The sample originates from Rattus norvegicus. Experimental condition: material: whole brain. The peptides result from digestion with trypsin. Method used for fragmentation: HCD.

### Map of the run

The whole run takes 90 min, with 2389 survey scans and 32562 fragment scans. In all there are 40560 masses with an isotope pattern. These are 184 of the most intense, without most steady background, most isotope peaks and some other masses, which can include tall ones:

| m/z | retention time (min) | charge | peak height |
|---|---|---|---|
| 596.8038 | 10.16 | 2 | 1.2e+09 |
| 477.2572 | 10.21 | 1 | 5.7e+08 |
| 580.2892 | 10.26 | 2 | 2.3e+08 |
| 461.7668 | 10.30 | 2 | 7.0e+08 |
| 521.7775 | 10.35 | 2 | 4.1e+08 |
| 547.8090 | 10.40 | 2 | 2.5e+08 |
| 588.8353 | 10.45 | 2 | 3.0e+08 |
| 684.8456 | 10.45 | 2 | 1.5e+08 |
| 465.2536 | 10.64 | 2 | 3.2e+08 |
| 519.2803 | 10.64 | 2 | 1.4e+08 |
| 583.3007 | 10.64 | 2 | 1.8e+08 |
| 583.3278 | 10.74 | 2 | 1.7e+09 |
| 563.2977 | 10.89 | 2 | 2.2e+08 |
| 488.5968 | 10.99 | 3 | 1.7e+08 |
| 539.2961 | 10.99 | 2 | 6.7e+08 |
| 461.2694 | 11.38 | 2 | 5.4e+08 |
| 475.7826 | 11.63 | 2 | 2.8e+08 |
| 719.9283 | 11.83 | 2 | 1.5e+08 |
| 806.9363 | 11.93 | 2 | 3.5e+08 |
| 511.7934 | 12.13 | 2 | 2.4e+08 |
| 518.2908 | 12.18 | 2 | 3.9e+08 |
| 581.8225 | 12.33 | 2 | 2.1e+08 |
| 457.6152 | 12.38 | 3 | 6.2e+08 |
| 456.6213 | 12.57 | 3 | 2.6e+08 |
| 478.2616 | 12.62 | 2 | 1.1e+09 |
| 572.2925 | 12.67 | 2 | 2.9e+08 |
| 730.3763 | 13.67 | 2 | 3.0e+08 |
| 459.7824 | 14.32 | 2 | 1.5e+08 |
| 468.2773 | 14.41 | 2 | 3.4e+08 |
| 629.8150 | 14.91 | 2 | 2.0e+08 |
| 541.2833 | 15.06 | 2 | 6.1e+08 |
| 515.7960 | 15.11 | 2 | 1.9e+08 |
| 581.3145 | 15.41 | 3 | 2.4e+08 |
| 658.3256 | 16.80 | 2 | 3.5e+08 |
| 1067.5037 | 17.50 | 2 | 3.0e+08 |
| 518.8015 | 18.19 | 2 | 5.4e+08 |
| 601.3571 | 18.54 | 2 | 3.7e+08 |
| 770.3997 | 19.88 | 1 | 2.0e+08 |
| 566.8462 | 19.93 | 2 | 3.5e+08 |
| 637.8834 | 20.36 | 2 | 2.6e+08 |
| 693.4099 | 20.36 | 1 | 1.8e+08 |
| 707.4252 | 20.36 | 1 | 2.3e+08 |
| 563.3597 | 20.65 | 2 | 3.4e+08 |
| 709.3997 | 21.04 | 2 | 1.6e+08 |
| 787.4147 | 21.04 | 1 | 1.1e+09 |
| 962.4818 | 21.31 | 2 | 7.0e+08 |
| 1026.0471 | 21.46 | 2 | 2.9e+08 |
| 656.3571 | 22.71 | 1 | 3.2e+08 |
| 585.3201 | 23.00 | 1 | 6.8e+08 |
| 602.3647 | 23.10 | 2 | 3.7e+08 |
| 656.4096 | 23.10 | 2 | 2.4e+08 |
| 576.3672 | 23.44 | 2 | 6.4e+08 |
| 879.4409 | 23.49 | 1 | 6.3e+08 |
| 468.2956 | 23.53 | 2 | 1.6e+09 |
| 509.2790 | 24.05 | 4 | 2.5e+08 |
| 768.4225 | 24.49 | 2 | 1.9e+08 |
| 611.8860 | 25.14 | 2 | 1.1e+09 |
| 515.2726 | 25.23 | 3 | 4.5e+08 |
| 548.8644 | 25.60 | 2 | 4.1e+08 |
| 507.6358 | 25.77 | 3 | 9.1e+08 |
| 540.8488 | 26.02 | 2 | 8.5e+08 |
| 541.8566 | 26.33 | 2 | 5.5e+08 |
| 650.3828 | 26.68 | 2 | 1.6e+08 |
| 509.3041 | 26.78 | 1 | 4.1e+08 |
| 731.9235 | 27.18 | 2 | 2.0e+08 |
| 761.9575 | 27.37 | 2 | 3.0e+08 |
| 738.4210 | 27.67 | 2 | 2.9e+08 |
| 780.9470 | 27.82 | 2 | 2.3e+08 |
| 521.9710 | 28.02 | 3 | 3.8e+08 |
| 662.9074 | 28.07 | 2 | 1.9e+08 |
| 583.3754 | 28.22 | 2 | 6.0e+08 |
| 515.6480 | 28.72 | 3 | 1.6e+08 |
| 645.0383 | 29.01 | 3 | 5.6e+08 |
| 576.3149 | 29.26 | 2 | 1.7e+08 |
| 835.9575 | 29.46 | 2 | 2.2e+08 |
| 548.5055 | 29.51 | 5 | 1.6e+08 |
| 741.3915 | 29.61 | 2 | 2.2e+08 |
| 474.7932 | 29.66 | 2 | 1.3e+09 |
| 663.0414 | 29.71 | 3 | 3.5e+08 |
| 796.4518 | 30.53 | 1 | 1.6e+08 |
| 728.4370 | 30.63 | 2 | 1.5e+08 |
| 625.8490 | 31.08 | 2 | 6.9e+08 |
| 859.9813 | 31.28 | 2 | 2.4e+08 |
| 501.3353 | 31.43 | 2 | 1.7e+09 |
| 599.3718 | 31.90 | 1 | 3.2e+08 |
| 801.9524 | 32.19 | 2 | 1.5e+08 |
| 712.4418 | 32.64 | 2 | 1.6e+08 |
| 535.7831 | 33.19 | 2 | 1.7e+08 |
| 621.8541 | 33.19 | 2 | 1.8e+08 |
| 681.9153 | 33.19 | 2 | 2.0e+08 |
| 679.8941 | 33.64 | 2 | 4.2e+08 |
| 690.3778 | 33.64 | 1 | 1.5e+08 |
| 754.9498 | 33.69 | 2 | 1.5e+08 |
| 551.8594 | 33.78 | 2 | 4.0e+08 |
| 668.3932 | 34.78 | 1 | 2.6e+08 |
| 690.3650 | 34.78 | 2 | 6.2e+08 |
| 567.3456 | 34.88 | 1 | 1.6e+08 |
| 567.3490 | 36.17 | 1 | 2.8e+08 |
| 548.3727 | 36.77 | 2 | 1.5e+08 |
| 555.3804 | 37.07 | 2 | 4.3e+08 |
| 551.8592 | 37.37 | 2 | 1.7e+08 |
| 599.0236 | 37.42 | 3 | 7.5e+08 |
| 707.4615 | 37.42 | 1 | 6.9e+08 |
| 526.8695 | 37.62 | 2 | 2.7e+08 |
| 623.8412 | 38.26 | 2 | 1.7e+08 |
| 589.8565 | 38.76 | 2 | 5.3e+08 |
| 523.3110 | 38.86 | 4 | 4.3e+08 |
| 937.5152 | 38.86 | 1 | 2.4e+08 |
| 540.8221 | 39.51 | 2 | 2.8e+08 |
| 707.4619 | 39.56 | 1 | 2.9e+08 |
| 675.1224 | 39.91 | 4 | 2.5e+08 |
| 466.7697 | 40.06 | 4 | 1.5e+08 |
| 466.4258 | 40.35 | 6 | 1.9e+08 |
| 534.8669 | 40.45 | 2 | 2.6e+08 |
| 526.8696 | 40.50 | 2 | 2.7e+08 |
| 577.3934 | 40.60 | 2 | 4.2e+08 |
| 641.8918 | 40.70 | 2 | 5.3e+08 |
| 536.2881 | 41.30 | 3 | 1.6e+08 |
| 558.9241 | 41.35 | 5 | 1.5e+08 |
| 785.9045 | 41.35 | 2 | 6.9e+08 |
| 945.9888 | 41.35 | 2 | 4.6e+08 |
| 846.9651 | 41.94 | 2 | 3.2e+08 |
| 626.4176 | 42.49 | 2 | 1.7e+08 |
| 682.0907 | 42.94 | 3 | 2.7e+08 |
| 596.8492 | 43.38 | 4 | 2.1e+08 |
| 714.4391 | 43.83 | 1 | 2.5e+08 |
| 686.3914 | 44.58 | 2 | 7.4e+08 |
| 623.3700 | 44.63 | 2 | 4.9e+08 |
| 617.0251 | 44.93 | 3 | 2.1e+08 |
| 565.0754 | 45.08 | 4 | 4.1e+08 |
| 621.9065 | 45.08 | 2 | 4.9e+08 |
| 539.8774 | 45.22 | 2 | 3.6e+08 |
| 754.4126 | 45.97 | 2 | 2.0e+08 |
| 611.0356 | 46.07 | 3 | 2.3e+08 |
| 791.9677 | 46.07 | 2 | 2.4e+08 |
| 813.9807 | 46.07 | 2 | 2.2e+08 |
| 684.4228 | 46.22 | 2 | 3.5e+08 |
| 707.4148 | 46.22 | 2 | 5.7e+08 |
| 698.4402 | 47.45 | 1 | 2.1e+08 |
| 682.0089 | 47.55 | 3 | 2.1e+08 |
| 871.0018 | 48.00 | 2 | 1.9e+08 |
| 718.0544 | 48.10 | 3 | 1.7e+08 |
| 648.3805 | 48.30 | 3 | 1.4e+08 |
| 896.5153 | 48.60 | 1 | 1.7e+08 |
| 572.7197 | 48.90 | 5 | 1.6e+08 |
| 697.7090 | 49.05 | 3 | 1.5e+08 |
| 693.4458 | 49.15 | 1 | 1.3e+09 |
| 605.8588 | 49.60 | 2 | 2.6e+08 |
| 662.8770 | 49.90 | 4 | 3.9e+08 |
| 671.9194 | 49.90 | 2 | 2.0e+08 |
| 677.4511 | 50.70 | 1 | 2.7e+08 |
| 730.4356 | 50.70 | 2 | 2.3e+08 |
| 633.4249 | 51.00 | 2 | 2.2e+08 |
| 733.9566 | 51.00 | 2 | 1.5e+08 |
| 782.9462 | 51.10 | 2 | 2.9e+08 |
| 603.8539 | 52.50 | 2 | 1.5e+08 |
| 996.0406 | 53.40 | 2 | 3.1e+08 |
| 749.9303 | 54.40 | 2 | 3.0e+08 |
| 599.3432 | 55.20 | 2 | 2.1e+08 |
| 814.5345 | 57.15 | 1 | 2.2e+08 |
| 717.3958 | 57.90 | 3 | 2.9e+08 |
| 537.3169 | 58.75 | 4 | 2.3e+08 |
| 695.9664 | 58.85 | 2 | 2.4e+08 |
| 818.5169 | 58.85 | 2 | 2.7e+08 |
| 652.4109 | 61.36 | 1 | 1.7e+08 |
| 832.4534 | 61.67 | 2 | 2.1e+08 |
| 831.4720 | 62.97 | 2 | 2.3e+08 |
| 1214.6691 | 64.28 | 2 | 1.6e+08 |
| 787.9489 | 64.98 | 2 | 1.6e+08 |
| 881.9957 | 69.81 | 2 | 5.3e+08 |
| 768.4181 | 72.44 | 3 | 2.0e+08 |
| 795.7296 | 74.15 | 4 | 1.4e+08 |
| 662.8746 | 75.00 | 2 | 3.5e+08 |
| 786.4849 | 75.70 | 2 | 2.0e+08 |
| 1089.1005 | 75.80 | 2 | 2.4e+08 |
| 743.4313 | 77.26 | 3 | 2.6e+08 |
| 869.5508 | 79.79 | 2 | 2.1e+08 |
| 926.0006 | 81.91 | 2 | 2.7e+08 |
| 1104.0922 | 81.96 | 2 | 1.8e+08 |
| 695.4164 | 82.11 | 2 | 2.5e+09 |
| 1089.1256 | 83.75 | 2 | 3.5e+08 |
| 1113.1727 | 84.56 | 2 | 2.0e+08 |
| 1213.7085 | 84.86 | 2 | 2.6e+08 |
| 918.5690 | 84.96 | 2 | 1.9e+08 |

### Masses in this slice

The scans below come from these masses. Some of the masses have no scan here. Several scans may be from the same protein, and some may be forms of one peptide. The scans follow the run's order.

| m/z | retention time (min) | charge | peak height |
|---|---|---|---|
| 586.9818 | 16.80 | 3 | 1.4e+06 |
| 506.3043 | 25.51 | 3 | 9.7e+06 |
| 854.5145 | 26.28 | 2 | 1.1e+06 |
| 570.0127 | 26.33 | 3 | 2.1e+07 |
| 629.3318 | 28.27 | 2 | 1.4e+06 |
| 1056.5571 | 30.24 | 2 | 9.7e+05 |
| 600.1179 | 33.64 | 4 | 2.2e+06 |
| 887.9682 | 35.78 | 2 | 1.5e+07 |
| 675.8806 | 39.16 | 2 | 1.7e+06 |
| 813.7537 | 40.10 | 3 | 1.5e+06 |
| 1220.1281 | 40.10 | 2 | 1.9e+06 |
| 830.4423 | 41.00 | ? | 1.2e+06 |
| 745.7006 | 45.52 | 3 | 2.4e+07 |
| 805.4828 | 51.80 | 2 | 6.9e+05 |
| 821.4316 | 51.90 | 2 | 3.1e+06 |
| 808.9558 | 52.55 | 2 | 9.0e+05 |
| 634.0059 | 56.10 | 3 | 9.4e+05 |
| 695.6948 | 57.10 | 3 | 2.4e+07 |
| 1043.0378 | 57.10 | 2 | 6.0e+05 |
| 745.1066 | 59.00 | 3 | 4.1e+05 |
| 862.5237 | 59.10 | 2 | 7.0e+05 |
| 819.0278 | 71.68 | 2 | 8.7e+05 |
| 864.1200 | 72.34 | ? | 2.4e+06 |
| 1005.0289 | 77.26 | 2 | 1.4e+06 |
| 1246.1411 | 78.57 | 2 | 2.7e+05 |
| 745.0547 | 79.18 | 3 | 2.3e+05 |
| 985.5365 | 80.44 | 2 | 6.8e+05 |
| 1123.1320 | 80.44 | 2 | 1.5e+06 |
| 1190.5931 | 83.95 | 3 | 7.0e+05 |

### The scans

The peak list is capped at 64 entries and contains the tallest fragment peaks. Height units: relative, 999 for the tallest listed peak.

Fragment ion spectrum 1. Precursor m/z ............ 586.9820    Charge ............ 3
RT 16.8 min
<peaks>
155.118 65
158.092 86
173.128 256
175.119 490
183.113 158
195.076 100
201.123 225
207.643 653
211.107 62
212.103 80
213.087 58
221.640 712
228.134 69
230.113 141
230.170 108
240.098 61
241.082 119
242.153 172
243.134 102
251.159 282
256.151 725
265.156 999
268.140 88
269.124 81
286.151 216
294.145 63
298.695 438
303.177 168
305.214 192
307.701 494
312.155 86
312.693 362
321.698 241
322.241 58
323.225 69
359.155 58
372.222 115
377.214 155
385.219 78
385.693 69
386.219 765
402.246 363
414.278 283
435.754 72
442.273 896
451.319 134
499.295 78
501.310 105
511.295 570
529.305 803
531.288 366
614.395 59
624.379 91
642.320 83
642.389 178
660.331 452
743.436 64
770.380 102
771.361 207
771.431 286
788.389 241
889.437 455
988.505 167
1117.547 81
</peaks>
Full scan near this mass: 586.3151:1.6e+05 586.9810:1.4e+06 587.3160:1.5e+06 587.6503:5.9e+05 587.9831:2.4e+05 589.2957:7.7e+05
Identified fragments:
y1-NH3: 158.092
int(SL-CO): 173.128
y1: 175.119
int(SL-H2O): 183.113
int(SL): 201.123
int(TQ-H2O): 212.103
b1++: 221.640
int(VQ): 228.134
int(TQ): 230.113
int(LE): 243.134
b2-H2O++: 256.151
b2++: 265.156
y2-NH3: 286.151
y2: 303.177
cleaved tag: 305.214
b3-H2O++: 312.693
b3++: 321.698
int(TQE): 359.155
b4-H2O++: 377.214
y3-NH3: 385.219
y6-H2O++: 385.693
b4++: 386.219
y3: 402.246
a1: 414.278
b5++: 435.754
b1: 442.273
a2: 501.310
b2-H2O: 511.295
b2: 529.305
y4: 531.288
a3: 614.395
b3-H2O: 624.379
y5-H2O: 642.320
b3: 642.389
y5: 660.331
a4: 743.436
y6-H2O: 770.380
y6-NH3: 771.361
b4: 771.431
y6: 788.389
y7: 889.437
y8: 988.505
y9: 1117.547
First choice: (tmtpro)-HSLEVTQEEVQR
Match confidence: almost certain

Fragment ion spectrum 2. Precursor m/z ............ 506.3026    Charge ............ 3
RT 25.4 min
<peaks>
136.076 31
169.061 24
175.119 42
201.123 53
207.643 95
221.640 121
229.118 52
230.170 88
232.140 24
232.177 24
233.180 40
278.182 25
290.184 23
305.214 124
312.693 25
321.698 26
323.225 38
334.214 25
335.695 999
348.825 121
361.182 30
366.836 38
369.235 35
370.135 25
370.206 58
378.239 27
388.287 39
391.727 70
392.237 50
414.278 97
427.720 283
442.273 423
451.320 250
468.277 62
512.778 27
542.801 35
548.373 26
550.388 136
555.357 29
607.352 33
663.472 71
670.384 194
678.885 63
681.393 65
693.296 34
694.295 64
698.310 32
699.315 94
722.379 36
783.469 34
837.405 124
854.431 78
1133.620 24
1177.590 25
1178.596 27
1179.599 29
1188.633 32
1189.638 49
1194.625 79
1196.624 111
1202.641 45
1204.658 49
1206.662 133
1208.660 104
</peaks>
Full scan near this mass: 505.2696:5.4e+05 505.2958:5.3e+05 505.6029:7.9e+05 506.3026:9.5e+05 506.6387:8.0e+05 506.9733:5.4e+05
Identified fragments:
Y immonium: 136.076
cleaved tag: 305.214
b2++: 312.693
b3++: 370.206
b4++: 427.720
y1: 451.320
b1: 468.277
y2: 550.388
b2-NH3: 607.352
y3: 663.472
b3-NH3: 722.379
b4-NH3: 837.405
b4: 854.431
First choice: (tmtpro)-YRDDIVK(tmtpro)
Match confidence: highly likely

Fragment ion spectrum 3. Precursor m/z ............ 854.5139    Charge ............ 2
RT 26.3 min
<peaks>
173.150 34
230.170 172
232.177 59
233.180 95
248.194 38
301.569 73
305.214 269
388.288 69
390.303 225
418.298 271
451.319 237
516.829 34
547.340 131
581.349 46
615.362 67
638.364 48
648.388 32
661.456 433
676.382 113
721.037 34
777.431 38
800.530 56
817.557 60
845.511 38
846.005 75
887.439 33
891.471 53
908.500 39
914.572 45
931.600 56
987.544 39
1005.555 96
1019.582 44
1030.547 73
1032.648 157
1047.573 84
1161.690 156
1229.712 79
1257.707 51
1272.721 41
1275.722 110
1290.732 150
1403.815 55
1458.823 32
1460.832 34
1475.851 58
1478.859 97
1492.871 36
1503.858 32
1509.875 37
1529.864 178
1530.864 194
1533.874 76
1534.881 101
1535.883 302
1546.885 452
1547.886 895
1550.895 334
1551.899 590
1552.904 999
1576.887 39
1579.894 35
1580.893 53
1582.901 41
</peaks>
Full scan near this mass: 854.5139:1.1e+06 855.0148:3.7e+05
Identified fragments:
cleaved tag: 305.214
a1: 390.303
b1: 418.298
y1: 451.319
y6++: 516.829
b2: 547.340
y7++: 581.349
a3: 648.388
y3: 661.456
b3: 676.382
b4: 777.431
y4-NH3: 800.530
y4: 817.557
prec-H2O++: 845.511
prec-NH3++: 846.005
b5: 891.471
y5-NH3: 914.572
y5: 931.600
a6: 1019.582
b6-NH3: 1030.547
y6: 1032.648
b6: 1047.573
y7: 1161.690
a8: 1229.712
b8: 1257.707
y8-H2O: 1272.721
y8: 1290.732
First choice: (tmtpro)-IEETNRPLK(tmtpro)
Match confidence: almost certain

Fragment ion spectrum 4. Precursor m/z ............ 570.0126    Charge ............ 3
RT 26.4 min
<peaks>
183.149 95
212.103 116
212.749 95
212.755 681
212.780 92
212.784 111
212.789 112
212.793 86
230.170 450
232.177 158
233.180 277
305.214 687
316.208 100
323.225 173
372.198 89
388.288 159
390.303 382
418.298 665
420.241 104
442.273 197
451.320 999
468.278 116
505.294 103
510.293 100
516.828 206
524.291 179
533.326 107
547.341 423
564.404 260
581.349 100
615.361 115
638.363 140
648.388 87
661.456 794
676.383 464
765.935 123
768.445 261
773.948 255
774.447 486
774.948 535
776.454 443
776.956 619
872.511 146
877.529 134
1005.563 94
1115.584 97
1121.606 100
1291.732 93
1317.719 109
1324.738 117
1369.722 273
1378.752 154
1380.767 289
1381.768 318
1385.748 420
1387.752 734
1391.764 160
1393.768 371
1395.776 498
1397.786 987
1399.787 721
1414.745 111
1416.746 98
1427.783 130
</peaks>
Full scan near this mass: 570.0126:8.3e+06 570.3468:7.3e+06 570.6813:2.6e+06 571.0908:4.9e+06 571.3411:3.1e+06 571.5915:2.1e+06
The same neutral mass as scan 3, at another charge and at about the same time. Recurring here: scan 3's b1, b2, b3, y1, y3, y6++ and y7++.
Identified fragments:
cleaved tag: 305.214
int(TNR): 372.198
a1: 390.303
b1: 418.298
y1: 451.320
y6++: 516.828
b6++: 524.291
b2: 547.341
y2: 564.404
y7++: 581.349
a3: 648.388
y3: 661.456
b3: 676.383
First choice: (tmtpro)-IEETNRPLK(tmtpro)
Match confidence: almost certain

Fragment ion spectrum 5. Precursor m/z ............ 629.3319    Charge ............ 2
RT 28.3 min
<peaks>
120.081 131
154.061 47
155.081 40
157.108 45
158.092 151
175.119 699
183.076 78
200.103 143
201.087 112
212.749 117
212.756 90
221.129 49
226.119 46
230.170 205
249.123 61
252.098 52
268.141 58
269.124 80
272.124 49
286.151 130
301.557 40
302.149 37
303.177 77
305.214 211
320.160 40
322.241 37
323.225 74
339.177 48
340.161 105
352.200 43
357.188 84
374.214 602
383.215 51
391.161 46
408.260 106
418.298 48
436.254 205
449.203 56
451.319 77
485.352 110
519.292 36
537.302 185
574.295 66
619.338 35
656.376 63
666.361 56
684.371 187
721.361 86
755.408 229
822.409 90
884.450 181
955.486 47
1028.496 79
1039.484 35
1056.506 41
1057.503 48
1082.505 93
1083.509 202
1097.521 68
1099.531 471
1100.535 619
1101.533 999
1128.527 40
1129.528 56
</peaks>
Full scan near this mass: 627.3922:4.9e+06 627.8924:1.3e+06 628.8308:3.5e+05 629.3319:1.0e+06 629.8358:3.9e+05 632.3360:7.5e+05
Identified fragments:
F immonium: 120.081
y1-H2O: 157.108
y1-NH3: 158.092
y1: 175.119
int(AE-H2O): 183.076
int(AQ): 200.103
int(AE): 201.087
int(TF-CO): 221.129
int(TF): 249.123
int(AEA): 272.124
y2-NH3: 286.151
int(TFA-H2O): 302.149
y2: 303.177
cleaved tag: 305.214
int(TFA): 320.160
y3-NH3: 357.188
y3: 374.214
a1: 408.260
b1: 436.254
int(TFAE): 449.203
b2-H2O: 519.292
b2: 537.302
y5: 574.295
a3: 656.376
b3-H2O: 666.361
b3: 684.371
y6: 721.361
b4: 755.408
y7: 822.409
b5: 884.450
b6: 955.486
First choice: (tmtpro)-MTFAEAQR
Match confidence: almost certain

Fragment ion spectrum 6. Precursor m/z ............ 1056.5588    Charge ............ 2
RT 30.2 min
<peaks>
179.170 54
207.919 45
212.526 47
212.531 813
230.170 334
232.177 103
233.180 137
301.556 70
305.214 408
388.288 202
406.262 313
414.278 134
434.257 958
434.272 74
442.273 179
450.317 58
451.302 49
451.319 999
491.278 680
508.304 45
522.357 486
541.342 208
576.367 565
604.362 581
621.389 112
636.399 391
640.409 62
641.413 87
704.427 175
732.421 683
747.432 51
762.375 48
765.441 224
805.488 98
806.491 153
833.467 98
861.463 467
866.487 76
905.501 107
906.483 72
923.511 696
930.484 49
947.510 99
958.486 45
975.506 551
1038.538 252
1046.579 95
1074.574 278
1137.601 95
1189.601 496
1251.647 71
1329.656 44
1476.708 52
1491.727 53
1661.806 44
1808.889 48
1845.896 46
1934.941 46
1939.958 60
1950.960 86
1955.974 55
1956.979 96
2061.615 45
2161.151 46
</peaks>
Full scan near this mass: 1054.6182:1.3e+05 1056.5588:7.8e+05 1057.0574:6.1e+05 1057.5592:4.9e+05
Identified fragments:
cleaved tag: 305.214
a1: 406.262
b1: 434.257
y1: 451.319
b2: 491.278
y2: 522.357
a3: 576.367
b3: 604.362
y3: 636.399
a4: 704.427
b4: 732.421
y4-H2O: 747.432
y4: 765.441
a5: 833.467
b5: 861.463
y5: 866.487
y6-H2O: 905.501
y6-NH3: 906.483
y6: 923.511
a6: 947.510
b6-NH3: 958.486
b6: 975.506
y7: 1038.538
a7: 1046.579
b7: 1074.574
y8: 1137.601
b8: 1189.601
y9: 1251.647
b10-H2O: 1329.656
b11: 1476.708
y11-NH3: 1491.727
b13: 1661.806
First choice: (tmtpro)-EGLQENVDGTENAK(tmtpro)
Match confidence: almost certain

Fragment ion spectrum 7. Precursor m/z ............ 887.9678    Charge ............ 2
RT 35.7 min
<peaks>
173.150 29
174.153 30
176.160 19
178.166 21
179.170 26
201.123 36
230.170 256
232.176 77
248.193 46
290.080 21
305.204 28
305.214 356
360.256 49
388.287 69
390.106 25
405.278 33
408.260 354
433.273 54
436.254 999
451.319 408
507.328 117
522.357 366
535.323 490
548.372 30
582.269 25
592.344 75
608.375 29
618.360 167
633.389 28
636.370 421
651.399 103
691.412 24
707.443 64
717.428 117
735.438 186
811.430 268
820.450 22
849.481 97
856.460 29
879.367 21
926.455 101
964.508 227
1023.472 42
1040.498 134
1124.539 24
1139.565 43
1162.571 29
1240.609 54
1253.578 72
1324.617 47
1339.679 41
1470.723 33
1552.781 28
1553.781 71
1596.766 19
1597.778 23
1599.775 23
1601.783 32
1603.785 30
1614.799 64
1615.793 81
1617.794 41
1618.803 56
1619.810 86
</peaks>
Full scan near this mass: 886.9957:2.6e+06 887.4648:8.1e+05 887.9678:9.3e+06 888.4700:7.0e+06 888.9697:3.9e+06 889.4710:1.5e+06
Identified fragments:
int(VT): 201.123
int(C(cam)E): 290.080
cleaved tag: 305.214
int(NDC(cam)): 390.106
a1: 408.260
b1: 436.254
y1: 451.319
a2: 507.328
y2: 522.357
b2: 535.323
a3: 608.375
b3-H2O: 618.360
y3-H2O: 633.389
b3: 636.370
y3: 651.399
a4: 707.443
b4-H2O: 717.428
b4: 735.438
y4: 811.430
b5: 849.481
y5: 926.455
b6: 964.508
y6-NH3: 1023.472
y6: 1040.498
b7: 1124.539
y7: 1139.565
y8: 1240.609
b8: 1253.578
b9: 1324.617
y9: 1339.679
First choice: (tmtpro)-MVTVNDC(cam)EAK(tmtpro)
Match confidence: almost certain

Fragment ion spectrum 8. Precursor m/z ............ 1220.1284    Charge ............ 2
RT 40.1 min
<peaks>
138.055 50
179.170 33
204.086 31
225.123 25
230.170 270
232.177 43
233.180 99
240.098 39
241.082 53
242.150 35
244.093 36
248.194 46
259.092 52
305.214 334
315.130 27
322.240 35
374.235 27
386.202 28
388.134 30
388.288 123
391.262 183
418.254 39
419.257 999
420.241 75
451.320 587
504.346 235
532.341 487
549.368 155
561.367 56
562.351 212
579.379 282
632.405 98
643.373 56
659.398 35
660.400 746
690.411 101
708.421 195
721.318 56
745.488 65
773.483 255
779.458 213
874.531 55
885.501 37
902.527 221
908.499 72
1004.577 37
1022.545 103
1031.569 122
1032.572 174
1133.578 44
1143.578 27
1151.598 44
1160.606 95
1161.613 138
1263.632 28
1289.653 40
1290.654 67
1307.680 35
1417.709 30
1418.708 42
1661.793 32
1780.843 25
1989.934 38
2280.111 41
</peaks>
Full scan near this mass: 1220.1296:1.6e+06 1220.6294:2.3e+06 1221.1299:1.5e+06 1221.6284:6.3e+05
Identified fragments:
int(EE-H2O): 241.082
int(LQ): 242.150
int(NE): 244.093
int(EE): 259.092
cleaved tag: 305.214
int(NEA): 315.130
int(EEE): 388.134
a1: 391.262
b1: 419.257
y1: 451.320
a2: 504.346
b2: 532.341
y2-H2O: 561.367
y2-NH3: 562.351
y2: 579.379
a3: 632.405
b3-NH3: 643.373
b3: 660.400
y3-H2O: 690.411
y3: 708.421
a4: 745.488
b4: 773.483
y4: 779.458
a5: 874.531
b5-NH3: 885.501
b5: 902.527
y5: 908.499
y6: 1022.545
b6: 1031.569
y7-NH3: 1133.578
b7-NH3: 1143.578
b7: 1160.606
b8: 1289.653
b9: 1417.709
b9 M+1: 1418.708
First choice: (tmtpro)-NLQLEEEEQNEAEQK(tmtpro)
Match confidence: almost certain

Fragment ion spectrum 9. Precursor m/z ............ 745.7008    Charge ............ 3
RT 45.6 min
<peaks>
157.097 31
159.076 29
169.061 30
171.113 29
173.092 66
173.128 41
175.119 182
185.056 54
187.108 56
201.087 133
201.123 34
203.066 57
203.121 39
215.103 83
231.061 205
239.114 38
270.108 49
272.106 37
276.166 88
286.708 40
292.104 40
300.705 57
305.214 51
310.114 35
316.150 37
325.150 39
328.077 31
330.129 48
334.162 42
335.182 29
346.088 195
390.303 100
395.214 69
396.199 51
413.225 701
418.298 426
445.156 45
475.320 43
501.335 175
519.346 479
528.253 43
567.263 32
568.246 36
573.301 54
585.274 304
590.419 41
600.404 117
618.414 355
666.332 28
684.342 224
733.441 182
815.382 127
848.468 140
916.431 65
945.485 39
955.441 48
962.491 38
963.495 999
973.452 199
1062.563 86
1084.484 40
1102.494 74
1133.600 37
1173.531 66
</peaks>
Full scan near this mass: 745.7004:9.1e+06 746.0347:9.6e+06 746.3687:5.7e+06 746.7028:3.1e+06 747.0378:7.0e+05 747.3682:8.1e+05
Identified fragments:
int(VG): 157.097
int(GT): 159.076
int(VA): 171.113
int(AE-CO): 173.092
int(TV-CO): 173.128
y1: 175.119
int(VD-CO): 187.108
int(AE): 201.087
int(TV): 201.123
int(DD-CO): 203.066
int(VD): 215.103
int(DD): 231.061
int(HT): 239.114
y2: 276.166
cleaved tag: 305.214
int(GDH): 310.114
int(TVD): 316.150
int(VDD): 330.129
y6-NH3++: 334.162
int(DDD): 346.088
a1: 390.303
y3-H2O: 395.214
y3-NH3: 396.199
y3: 413.225
b1: 418.298
int(VDDD): 445.156
b2-H2O: 501.335
b2: 519.346
y4: 528.253
y5-H2O: 567.263
y5-NH3: 568.246
y5: 585.274
a3: 590.419
b3-H2O: 600.404
b3: 618.414
y6-H2O: 666.332
y6: 684.342
b4: 733.441
y7: 815.382
b5: 848.468
y8: 916.431
b6-H2O: 945.485
y9-H2O: 955.441
b6: 963.495
y9: 973.452
b7: 1062.563
y10-H2O: 1084.484
y10: 1102.494
b8: 1133.600
y11: 1173.531
First choice: (tmtpro)-LTVDDDVAEGTMVGDHTR
Match confidence: almost certain

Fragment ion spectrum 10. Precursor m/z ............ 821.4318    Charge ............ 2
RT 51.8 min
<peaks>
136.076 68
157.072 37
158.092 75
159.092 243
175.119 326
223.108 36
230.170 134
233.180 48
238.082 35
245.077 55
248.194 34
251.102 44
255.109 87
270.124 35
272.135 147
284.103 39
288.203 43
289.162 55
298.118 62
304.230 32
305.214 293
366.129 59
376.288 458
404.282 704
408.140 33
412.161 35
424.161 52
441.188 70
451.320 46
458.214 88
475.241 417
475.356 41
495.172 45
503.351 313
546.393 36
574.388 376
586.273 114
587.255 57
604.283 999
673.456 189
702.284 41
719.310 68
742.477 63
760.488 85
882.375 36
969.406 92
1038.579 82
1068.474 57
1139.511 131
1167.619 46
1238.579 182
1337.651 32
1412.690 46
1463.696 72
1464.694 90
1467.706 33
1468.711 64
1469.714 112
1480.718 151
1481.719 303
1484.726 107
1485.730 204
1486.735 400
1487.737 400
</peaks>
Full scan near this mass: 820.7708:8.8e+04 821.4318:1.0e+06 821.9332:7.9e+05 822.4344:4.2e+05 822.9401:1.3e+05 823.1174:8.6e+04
Identified fragments:
Y immonium: 136.076
y1-NH3: 158.092
W immonium: 159.092
y1: 175.119
int(SY-CO): 223.108
int(DE): 245.077
int(SY): 251.102
y2-NH3: 272.135
y2: 289.162
cleaved tag: 305.214
int(SYD): 366.129
a1: 376.288
b1: 404.282
int(YDE): 408.140
y3-NH3: 458.214
y3: 475.241
a2: 475.356
int(SYDE): 495.172
b2: 503.351
a3: 546.393
b3: 574.388
y4-H2O: 586.273
y4-NH3: 587.255
y4: 604.283
b4: 673.456
y5-NH3: 702.284
y5: 719.310
b5-H2O: 742.477
b5: 760.488
y6: 882.375
y7: 969.406
b7: 1038.579
y8: 1068.474
y9: 1139.511
b8: 1167.619
y10: 1238.579
First choice: (tmtpro)-VVAVSYDEWNR
Match confidence: almost certain

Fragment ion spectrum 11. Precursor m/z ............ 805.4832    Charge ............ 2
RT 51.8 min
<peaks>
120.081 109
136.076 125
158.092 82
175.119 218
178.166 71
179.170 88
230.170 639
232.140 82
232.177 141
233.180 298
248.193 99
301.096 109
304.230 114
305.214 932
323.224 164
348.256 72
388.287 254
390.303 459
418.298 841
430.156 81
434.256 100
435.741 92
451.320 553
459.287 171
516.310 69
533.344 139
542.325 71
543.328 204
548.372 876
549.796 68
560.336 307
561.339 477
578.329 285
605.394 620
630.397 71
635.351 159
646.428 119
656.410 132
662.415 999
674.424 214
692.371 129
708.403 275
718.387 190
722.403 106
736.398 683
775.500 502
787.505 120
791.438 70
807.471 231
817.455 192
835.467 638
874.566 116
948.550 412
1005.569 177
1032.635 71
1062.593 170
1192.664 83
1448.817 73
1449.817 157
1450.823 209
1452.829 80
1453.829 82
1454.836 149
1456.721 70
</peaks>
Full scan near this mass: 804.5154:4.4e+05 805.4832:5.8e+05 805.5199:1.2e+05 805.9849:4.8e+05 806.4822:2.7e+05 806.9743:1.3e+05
Identified fragments:
cleaved tag: 305.214
a1: 390.303
b1: 418.298
y1: 451.320
y2: 548.372
b2: 578.329
y3: 605.394
b3: 635.351
y4: 662.415
a4: 708.403
b4-H2O: 718.387
b4: 736.398
y5: 775.500
a5: 807.471
b5-H2O: 817.455
b5: 835.467
y6: 874.566
b6: 948.550
b7: 1005.569
y8: 1032.635
b8: 1062.593
y9: 1192.664
First choice: (tmtpro)-LC(cam)GTVLGGPK(tmtpro)
Match confidence: almost certain

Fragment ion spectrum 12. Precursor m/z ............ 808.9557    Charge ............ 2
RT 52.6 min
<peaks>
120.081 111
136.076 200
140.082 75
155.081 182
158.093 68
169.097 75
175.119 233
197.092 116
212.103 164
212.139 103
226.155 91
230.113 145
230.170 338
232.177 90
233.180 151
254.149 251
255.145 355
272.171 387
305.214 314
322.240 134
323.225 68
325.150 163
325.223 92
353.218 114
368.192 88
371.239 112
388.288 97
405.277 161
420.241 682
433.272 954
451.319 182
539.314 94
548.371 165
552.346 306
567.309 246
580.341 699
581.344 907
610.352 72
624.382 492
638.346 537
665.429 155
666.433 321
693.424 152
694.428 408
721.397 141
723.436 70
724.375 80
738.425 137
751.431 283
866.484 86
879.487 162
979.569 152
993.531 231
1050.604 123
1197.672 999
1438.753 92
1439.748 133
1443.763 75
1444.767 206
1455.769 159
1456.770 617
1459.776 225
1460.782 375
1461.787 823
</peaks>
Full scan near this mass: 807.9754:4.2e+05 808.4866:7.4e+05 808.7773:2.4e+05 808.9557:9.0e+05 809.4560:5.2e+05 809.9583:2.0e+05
Identified fragments:
F immonium: 120.081
y1-NH3: 158.093
y1: 175.119
int(PGV): 254.149
y2-NH3: 255.145
y2: 272.171
cleaved tag: 305.214
int(PGVV): 353.218
int(NPGV): 368.192
y3: 371.239
b1: 420.241
a2: 539.314
b2: 567.309
a3: 610.352
y6: 624.382
b3: 638.346
y7-NH3: 721.397
a4: 723.436
y7: 738.425
b4: 751.431
y8: 866.484
b5: 879.487
y9: 979.569
b6: 993.531
y10: 1050.604
y11: 1197.672
First choice: (tmtpro)-DFALQNPGVVPR
Match confidence: almost certain

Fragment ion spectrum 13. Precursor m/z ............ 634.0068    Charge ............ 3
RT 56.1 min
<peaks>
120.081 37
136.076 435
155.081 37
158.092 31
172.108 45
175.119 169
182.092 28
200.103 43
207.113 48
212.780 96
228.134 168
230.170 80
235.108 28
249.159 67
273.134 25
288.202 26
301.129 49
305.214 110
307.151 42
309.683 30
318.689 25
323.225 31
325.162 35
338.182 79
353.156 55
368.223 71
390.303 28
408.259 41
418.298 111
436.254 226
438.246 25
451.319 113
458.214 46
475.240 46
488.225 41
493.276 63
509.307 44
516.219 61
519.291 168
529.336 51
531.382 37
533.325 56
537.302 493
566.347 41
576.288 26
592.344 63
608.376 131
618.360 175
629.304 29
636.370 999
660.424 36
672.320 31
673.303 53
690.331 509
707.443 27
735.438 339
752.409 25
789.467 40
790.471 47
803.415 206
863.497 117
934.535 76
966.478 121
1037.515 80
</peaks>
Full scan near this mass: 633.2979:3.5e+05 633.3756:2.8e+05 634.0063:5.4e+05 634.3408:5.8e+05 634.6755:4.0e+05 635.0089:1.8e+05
Identified fragments:
Y immonium: 136.076
y1-NH3: 158.092
int(QA-CO): 172.108
y1: 175.119
int(QA): 200.103
int(AY-CO): 207.113
int(VQ): 228.134
int(AY): 235.108
int(HY-CO): 273.134
int(HY): 301.129
cleaved tag: 305.214
y2: 338.182
int(GGTH): 353.156
a1: 408.259
b1: 436.254
y3-NH3: 458.214
y3: 475.240
a2: 509.307
b2-H2O: 519.291
b2: 537.302
y4: 576.288
a3: 608.376
b3-H2O: 618.360
b3: 636.370
y6-H2O: 672.320
y6-NH3: 673.303
y6: 690.331
a4: 707.443
b4: 735.438
y7: 803.415
b5: 863.497
b6: 934.535
y8: 966.478
y9: 1037.515
First choice: (tmtpro)-MTVVQAYIGGTHYR
Match confidence: almost certain

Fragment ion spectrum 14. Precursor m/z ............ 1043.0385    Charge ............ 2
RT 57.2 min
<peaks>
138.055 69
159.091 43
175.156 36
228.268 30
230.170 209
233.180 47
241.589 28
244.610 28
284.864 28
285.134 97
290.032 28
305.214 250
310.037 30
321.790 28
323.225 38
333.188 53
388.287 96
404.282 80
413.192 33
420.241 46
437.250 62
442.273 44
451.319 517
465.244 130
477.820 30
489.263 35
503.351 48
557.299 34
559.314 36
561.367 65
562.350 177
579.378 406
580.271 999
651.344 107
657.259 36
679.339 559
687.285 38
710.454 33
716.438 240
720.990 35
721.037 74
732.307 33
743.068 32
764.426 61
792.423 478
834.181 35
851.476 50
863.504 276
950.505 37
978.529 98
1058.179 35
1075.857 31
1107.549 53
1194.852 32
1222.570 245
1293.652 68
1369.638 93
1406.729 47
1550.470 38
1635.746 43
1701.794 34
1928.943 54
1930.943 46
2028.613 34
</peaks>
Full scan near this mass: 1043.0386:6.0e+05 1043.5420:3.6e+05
Identified fragments:
W immonium: 159.091
int(FH): 285.134
cleaved tag: 305.214
int(FHQ): 413.192
a1: 437.250
y1: 451.319
b1: 465.244
y2-H2O: 561.367
y2-NH3: 562.350
y2: 579.378
b2: 580.271
a3: 651.344
b3: 679.339
y3: 716.438
a4: 764.426
b4: 792.423
y4: 863.504
y5: 978.529
b6: 1107.549
b7: 1222.570
y7: 1293.652
b8: 1369.638
y8: 1406.729
First choice: (tmtpro)-C(cam)DVLWEDFHQK(tmtpro)
Match confidence: almost certain

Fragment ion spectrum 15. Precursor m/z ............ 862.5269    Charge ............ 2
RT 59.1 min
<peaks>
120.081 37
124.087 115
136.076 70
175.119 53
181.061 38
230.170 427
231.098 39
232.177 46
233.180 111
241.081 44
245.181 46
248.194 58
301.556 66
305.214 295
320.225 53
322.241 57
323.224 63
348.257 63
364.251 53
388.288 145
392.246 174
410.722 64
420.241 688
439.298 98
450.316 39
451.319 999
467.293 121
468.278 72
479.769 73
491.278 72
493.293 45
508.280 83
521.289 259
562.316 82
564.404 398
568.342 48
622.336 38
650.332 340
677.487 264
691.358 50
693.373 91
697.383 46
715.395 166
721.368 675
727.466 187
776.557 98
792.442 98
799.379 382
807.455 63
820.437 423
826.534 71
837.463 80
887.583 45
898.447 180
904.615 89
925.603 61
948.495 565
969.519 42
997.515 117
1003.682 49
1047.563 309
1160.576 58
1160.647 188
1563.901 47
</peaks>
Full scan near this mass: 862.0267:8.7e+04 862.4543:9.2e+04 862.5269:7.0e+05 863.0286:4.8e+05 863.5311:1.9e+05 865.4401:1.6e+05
Identified fragments:
cleaved tag: 305.214
a1: 364.251
b1: 392.246
y1: 451.319
a2: 493.293
b2: 521.289
y2: 564.404
a3: 622.336
b3: 650.332
y3: 677.487
a4: 693.373
b4: 721.368
y4: 776.557
a5: 792.442
b5: 820.437
y5-NH3: 887.583
y5: 904.615
b6: 948.495
y6: 1003.682
b7: 1047.563
b8: 1160.647
First choice: (tmtpro)-SEEAVQVLIK(tmtpro)
Match confidence: almost certain

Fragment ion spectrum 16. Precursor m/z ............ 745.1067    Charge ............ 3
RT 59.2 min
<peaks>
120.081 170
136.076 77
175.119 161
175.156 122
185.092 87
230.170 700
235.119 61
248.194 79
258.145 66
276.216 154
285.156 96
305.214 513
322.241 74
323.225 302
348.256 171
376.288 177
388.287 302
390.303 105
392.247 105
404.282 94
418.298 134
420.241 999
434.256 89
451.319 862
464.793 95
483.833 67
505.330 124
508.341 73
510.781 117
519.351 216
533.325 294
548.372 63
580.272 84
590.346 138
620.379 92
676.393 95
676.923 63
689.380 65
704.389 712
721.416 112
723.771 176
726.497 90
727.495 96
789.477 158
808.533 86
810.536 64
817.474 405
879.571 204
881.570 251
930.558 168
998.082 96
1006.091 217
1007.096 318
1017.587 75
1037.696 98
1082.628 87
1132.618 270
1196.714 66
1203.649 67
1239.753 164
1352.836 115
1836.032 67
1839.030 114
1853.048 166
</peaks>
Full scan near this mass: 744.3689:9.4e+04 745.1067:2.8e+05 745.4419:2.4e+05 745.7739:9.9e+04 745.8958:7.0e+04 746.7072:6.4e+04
Identified fragments:
int(IGN): 285.156
cleaved tag: 305.214
a1: 392.247
b1: 420.241
y1: 451.319
a2: 505.330
b2: 533.325
b3: 590.346
a4: 676.393
b4: 704.389
prec-CH4SO+++: 723.771
a5: 789.477
b5: 817.474
b6: 930.558
b7: 1017.587
y4-CH4SO: 1037.696
b8: 1132.618
b9: 1203.649
y6-CH4SO: 1239.753
y7-CH4SO: 1352.836
First choice: (tmtpro)-DIGNIISDAM(ox)K(tmtpro)K(tmtpro)
Match confidence: almost certain

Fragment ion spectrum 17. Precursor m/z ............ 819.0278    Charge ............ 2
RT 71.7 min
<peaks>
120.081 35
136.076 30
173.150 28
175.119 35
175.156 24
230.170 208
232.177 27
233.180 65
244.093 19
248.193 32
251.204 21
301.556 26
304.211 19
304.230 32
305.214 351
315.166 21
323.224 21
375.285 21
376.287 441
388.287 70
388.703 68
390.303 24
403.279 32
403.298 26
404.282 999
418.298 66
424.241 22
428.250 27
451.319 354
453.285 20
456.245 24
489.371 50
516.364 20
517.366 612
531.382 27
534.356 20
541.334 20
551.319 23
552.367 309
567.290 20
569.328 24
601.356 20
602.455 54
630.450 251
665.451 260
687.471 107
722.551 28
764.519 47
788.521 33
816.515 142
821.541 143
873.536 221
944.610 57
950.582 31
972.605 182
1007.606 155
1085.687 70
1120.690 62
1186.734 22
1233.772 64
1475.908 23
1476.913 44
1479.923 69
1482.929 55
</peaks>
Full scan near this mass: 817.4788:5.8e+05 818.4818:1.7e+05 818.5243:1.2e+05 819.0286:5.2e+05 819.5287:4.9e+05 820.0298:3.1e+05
Identified fragments:
int(GEG): 244.093
cleaved tag: 305.214
a1: 376.287
b1: 404.282
y1: 451.319
a2: 489.371
b2: 517.366
y2-H2O: 534.356
y2: 552.367
a3: 602.455
b3: 630.450
y3: 665.451
b4: 687.471
y4: 764.519
a5: 788.521
b5: 816.515
y5: 821.541
b6: 873.536
a7: 944.610
y6: 950.582
b7: 972.605
y7: 1007.606
b8: 1085.687
y8: 1120.690
b9: 1186.734
y9: 1233.772
First choice: (tmtpro)-VLLGEGVLTK(tmtpro)
Match confidence: about even
Alternatives: (tmtpro)-VLIGEGVLTK(tmtpro), about even
The sequence fits with Ile and with Leu.

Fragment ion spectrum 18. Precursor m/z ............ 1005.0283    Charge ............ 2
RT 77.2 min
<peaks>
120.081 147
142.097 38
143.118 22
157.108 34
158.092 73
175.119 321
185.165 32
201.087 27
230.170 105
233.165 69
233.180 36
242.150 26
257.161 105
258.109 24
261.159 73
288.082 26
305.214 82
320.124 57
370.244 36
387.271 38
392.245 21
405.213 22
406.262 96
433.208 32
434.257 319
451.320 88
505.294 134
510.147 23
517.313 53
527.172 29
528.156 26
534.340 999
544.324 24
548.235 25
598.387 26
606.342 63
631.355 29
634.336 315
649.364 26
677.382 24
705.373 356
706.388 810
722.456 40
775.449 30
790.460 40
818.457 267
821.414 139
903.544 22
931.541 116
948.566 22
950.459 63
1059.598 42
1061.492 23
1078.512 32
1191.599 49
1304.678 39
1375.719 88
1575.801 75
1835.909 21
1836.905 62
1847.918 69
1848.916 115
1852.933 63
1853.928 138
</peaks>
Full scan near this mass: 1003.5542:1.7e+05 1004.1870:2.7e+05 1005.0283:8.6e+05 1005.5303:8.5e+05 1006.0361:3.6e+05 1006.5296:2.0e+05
Identified fragments:
F immonium: 120.081
y1-H2O: 157.108
y1-NH3: 158.092
y1: 175.119
int(AE): 201.087
int(FL-CO): 233.165
int(LQ): 242.150
y2-NH3: 257.161
int(QE): 258.109
int(FL): 261.159
int(DGD): 288.082
cleaved tag: 305.214
int(GDF): 320.124
y3-NH3: 370.244
y3: 387.271
a1: 406.262
int(GDFL): 433.208
b1: 434.257
b2: 505.294
y4-NH3: 517.313
y4: 534.340
a3: 606.342
y5-H2O: 631.355
b3: 634.336
y5: 649.364
a4: 677.382
b4: 705.373
y6: 706.388
a5: 790.460
b5: 818.457
y7: 821.414
a6: 903.544
b6: 931.541
y8: 950.459
b7: 1059.598
y9-NH3: 1061.492
y9: 1078.512
y10: 1191.599
y11: 1304.678
y12: 1375.719
y14: 1575.801
First choice: (tmtpro)-EAEALLQEDGDFLVR
Match confidence: almost certain

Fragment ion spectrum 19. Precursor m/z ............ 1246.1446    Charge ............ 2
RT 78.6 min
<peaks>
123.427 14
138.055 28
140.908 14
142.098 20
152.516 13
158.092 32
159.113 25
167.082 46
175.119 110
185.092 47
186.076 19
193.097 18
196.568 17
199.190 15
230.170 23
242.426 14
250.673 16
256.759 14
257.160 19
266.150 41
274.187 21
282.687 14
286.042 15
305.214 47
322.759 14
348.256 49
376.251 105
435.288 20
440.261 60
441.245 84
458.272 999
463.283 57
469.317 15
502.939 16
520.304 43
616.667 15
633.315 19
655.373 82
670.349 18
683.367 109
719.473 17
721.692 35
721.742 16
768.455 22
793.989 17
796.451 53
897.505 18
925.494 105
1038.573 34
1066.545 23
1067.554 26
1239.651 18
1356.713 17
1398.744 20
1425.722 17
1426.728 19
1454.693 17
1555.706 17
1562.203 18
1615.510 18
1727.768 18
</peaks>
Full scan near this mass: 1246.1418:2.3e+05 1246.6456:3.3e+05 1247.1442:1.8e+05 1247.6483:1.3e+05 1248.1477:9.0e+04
Identified fragments:
y1-NH3: 158.092
int(PS-H2O): 167.082
y1: 175.119
int(PS): 185.092
y2-NH3: 257.160
y2: 274.187
cleaved tag: 305.214
a1: 348.256
b1: 376.251
a2: 435.288
y4-H2O: 440.261
y4-NH3: 441.245
y4: 458.272
b2: 463.283
b3: 520.304
a4: 655.373
y6: 670.349
b4: 683.367
a5: 768.455
b5: 796.451
b6: 925.494
b7: 1038.573
y10: 1066.545
y10 M+1: 1067.554
b9: 1239.651
b10: 1425.722
b10 M+1: 1426.728
First choice: (tmtpro)-ASGYLELSNWPEVAPDPSVR
Match confidence: almost certain

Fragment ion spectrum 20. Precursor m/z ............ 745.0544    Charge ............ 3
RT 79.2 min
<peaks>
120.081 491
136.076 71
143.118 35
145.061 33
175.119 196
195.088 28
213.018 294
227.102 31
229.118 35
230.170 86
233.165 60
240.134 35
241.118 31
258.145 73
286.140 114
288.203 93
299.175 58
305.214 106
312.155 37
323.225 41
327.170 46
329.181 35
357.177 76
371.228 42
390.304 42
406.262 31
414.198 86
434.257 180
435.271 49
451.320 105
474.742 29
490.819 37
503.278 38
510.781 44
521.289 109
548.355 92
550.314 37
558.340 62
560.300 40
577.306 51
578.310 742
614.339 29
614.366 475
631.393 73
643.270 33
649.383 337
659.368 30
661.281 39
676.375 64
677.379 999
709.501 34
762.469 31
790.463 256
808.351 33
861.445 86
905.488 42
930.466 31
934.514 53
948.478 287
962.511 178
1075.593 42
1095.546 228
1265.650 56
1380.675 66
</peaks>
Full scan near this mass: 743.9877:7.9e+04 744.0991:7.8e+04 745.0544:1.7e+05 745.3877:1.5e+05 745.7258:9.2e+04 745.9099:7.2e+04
Identified fragments:
F immonium: 120.081
int(SG): 145.061
y1: 175.119
y2: 288.203
cleaved tag: 305.214
a1: 406.262
b1: 434.257
y3: 435.271
b2-H2O: 503.278
b2: 521.289
y4: 548.355
a3: 550.314
b3-H2O: 560.300
b3: 578.310
y5-CH4SO: 631.393
a4: 649.383
b4-H2O: 659.368
b4: 677.379
a5: 762.469
b5: 790.463
y7-CH4SO: 861.445
y8-CH4SO: 948.478
y9-CH4SO: 1095.546
y11-CH4SO: 1265.650
First choice: (tmtpro)-ESGVINGLFSDDM(ox)LFLR
Match confidence: almost certain

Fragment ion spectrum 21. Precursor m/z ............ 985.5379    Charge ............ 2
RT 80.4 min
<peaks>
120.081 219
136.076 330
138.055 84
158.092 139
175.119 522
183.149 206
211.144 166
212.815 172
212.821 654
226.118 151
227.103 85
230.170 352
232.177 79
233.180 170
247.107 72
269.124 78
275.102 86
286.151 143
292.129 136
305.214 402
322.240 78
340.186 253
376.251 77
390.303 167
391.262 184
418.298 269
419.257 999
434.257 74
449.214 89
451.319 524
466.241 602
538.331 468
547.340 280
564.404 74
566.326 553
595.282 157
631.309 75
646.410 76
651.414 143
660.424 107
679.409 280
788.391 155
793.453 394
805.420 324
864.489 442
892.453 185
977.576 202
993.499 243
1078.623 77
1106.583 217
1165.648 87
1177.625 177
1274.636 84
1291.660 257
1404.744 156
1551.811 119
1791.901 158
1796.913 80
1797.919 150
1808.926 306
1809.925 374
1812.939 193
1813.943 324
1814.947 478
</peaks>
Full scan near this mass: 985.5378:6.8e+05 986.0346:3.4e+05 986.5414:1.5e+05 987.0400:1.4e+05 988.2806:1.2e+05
Identified fragments:
F immonium: 120.081
Y immonium: 136.076
y1-NH3: 158.092
y1: 175.119
int(PI-CO): 183.149
int(PI): 211.144
y2-NH3: 286.151
int(YQ): 292.129
cleaved tag: 305.214
int(PIE): 340.186
a1: 391.262
b1: 419.257
y3-NH3: 449.214
y3: 466.241
a2: 538.331
b2: 566.326
y4: 595.282
int(PIEYQ): 631.309
a3: 651.414
b3: 679.409
y6-NH3: 788.391
b4: 793.453
y6: 805.420
b5: 864.489
y7: 892.453
b6: 977.576
y8: 993.499
b7: 1078.623
y9: 1106.583
b8: 1165.648
y10: 1177.625
y11-NH3: 1274.636
y11: 1291.660
y12: 1404.744
y13: 1551.811
First choice: (tmtpro)-NFLNALTSPIEYQR
Match confidence: almost certain

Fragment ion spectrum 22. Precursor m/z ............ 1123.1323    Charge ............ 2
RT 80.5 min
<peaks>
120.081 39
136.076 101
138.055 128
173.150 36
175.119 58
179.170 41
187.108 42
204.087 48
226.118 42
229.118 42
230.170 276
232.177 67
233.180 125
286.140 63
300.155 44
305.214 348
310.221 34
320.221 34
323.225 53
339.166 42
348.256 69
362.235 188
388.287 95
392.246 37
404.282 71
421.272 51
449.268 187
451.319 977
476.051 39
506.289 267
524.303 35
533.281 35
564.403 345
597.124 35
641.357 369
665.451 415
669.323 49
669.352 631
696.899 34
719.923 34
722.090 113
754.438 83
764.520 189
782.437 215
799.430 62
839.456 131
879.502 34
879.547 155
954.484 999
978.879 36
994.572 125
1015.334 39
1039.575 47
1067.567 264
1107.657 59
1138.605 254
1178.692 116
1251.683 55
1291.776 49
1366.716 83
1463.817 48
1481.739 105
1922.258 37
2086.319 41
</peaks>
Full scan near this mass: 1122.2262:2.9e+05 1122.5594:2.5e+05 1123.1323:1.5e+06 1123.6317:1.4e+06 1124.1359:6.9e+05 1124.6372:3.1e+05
Identified fragments:
Y immonium: 136.076
int(DI): 229.118
int(LGD): 286.140
int(DIA): 300.155
cleaved tag: 305.214
b1: 362.235
a2: 421.272
b2: 449.268
y1: 451.319
b3: 506.289
y2: 564.403
a4: 641.357
y3: 665.451
b4: 669.352
a5: 754.438
y4: 764.520
b5: 782.437
b6: 839.456
y5: 879.547
b7: 954.484
y6: 994.572
a8: 1039.575
b8: 1067.567
y7: 1107.657
b9: 1138.605
y8: 1178.692
b10: 1251.683
y9: 1291.776
b11: 1366.716
y11: 1463.817
b12: 1481.739
First choice: (tmtpro)-GSGYLGDIAIDDVTLK(tmtpro)
Match confidence: almost certain

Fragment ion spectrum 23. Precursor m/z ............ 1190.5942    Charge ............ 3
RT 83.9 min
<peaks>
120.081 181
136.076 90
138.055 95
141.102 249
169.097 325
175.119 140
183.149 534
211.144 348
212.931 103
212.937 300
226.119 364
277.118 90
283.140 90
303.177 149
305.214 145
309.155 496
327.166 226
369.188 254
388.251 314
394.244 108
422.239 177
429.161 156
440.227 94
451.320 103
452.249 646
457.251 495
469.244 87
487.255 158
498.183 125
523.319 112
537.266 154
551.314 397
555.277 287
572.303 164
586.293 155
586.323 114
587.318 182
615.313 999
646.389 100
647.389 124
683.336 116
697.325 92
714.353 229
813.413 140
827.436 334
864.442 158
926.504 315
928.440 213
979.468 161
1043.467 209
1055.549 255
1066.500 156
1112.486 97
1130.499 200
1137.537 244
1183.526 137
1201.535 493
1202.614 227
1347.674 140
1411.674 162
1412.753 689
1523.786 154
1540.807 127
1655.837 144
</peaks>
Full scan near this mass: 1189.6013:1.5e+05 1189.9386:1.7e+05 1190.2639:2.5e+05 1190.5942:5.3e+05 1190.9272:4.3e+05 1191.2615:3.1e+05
Identified fragments:
F immonium: 120.081
Y immonium: 136.076
y1: 175.119
int(PAG): 226.119
y2: 303.177
cleaved tag: 305.214
int(PAGT): 327.166
int(PTDD): 429.161
b1: 452.249
y4-CH4SO: 457.251
int(PLFE): 487.255
b2-CH4SO: 551.314
int(PAGTLD): 555.277
y5-CH4SO: 586.293
int(PLFEV): 586.323
a2: 587.318
b2: 615.313
y6-CH4SO: 714.353
b4: 813.413
y7-CH4SO: 827.436
b5-CH4SO: 864.442
y8-CH4SO: 926.504
b5: 928.440
b6-CH4SO: 979.468
b6: 1043.467
y9-CH4SO: 1055.549
b7-CH4SO: 1066.500
b7-H2O: 1112.486
b7: 1130.499
b8-CH4SO: 1137.537
b8-H2O: 1183.526
b8: 1201.535
y10-CH4SO: 1202.614
b10-CH4SO: 1347.674
b10: 1411.674
y12-CH4SO: 1412.753
y13-CH4SO: 1540.807
y14-CH4SO: 1655.837
First choice: (tmtpro)-M(ox)YPTDDSAPLPAGTLDQPLFEVIQEAM(ox)QR
Match confidence: highly likely

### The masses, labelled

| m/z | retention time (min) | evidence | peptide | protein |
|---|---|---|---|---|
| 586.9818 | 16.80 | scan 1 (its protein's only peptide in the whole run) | (tmtpro)-HSLEVTQEEVQR | Mast4 (rests on one peptide) |
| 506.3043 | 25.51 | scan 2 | (tmtpro)-YRDDIVK(tmtpro) | Habp4 |
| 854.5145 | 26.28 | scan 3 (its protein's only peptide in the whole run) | (tmtpro)-IEETNRPLK(tmtpro) | Tnik (rests on one peptide) |
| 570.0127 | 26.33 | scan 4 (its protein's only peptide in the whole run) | (tmtpro)-IEETNRPLK(tmtpro) | Tnik (rests on one peptide) |
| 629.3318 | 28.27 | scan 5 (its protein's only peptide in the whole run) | (tmtpro)-MTFAEAQR | Hapln4 (rests on one peptide) |
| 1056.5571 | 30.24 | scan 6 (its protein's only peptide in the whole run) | (tmtpro)-EGLQENVDGTENAK(tmtpro) | Slco1a3 (or a close relative) (rests on one peptide) |
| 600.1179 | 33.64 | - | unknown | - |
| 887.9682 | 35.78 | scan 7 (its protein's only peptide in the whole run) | (tmtpro)-MVTVNDC(cam)EAK(tmtpro) | Slc6a11 (rests on one peptide) |
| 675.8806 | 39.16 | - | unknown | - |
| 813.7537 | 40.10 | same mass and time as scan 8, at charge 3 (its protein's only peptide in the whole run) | (tmtpro)-NLQLEEEEQNEAEQK(tmtpro) | Nub1 (rests on one peptide) |
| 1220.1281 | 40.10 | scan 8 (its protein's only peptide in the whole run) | (tmtpro)-NLQLEEEEQNEAEQK(tmtpro) | Nub1 (rests on one peptide) |
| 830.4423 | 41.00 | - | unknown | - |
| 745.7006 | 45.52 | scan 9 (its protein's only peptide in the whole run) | (tmtpro)-LTVDDDVAEGTMVGDHTR | Nrxn3 (rests on one peptide) |
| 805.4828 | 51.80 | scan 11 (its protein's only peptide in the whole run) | (tmtpro)-LC(cam)GTVLGGPK(tmtpro) | Cathepsin B (A6K6F4) (rests on one peptide) |
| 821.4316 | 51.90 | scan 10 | (tmtpro)-VVAVSYDEWNR | Agl |
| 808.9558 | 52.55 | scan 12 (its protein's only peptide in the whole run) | (tmtpro)-DFALQNPGVVPR | Igfals (rests on one peptide) |
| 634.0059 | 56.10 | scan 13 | (tmtpro)-MTVVQAYIGGTHYR | Atp2b4 |
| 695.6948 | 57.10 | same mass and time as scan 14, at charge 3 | (tmtpro)-C(cam)DVLWEDFHQK(tmtpro) | Amph |
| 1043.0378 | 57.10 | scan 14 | (tmtpro)-C(cam)DVLWEDFHQK(tmtpro) | Amph |
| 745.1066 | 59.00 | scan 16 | (tmtpro)-DIGNIISDAM(ox)K(tmtpro)K(tmtpro) | Hspd1 |
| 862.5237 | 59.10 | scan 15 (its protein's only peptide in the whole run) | (tmtpro)-SEEAVQVLIK(tmtpro) | Uncharacterized protein RGD1561893_predicted (A6IP01) (rests on one peptide) |
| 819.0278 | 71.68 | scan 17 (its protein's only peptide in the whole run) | (tmtpro)-VLLGEGVLTK(tmtpro) (I or L uncertain) | Plekhf1 (rests on one peptide) |
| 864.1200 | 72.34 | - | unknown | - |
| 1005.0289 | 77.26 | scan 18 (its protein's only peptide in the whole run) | (tmtpro)-EAEALLQEDGDFLVR | Shc3 (rests on one peptide) |
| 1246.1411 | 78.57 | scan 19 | (tmtpro)-ASGYLELSNWPEVAPDPSVR | Ap3b1 |
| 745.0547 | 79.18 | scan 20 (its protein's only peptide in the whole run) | (tmtpro)-ESGVINGLFSDDM(ox)LFLR | Wdr47 (rests on one peptide) |
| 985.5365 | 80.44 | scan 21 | (tmtpro)-NFLNALTSPIEYQR | Trio |
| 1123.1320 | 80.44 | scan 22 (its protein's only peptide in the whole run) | (tmtpro)-GSGYLGDIAIDDVTLK(tmtpro) | Mdga1 (rests on one peptide) |
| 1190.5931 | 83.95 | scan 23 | (tmtpro)-M(ox)YPTDDSAPLPAGTLDQPLFEVIQEAM(ox)QR | Agl |

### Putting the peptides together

- Scans 10 and 23: 2 peptides of Glycogen debranching enzyme (Agl, A6HVA9). These scans cover residues 1182-1210 and 1319-1329 of its 1532 residues.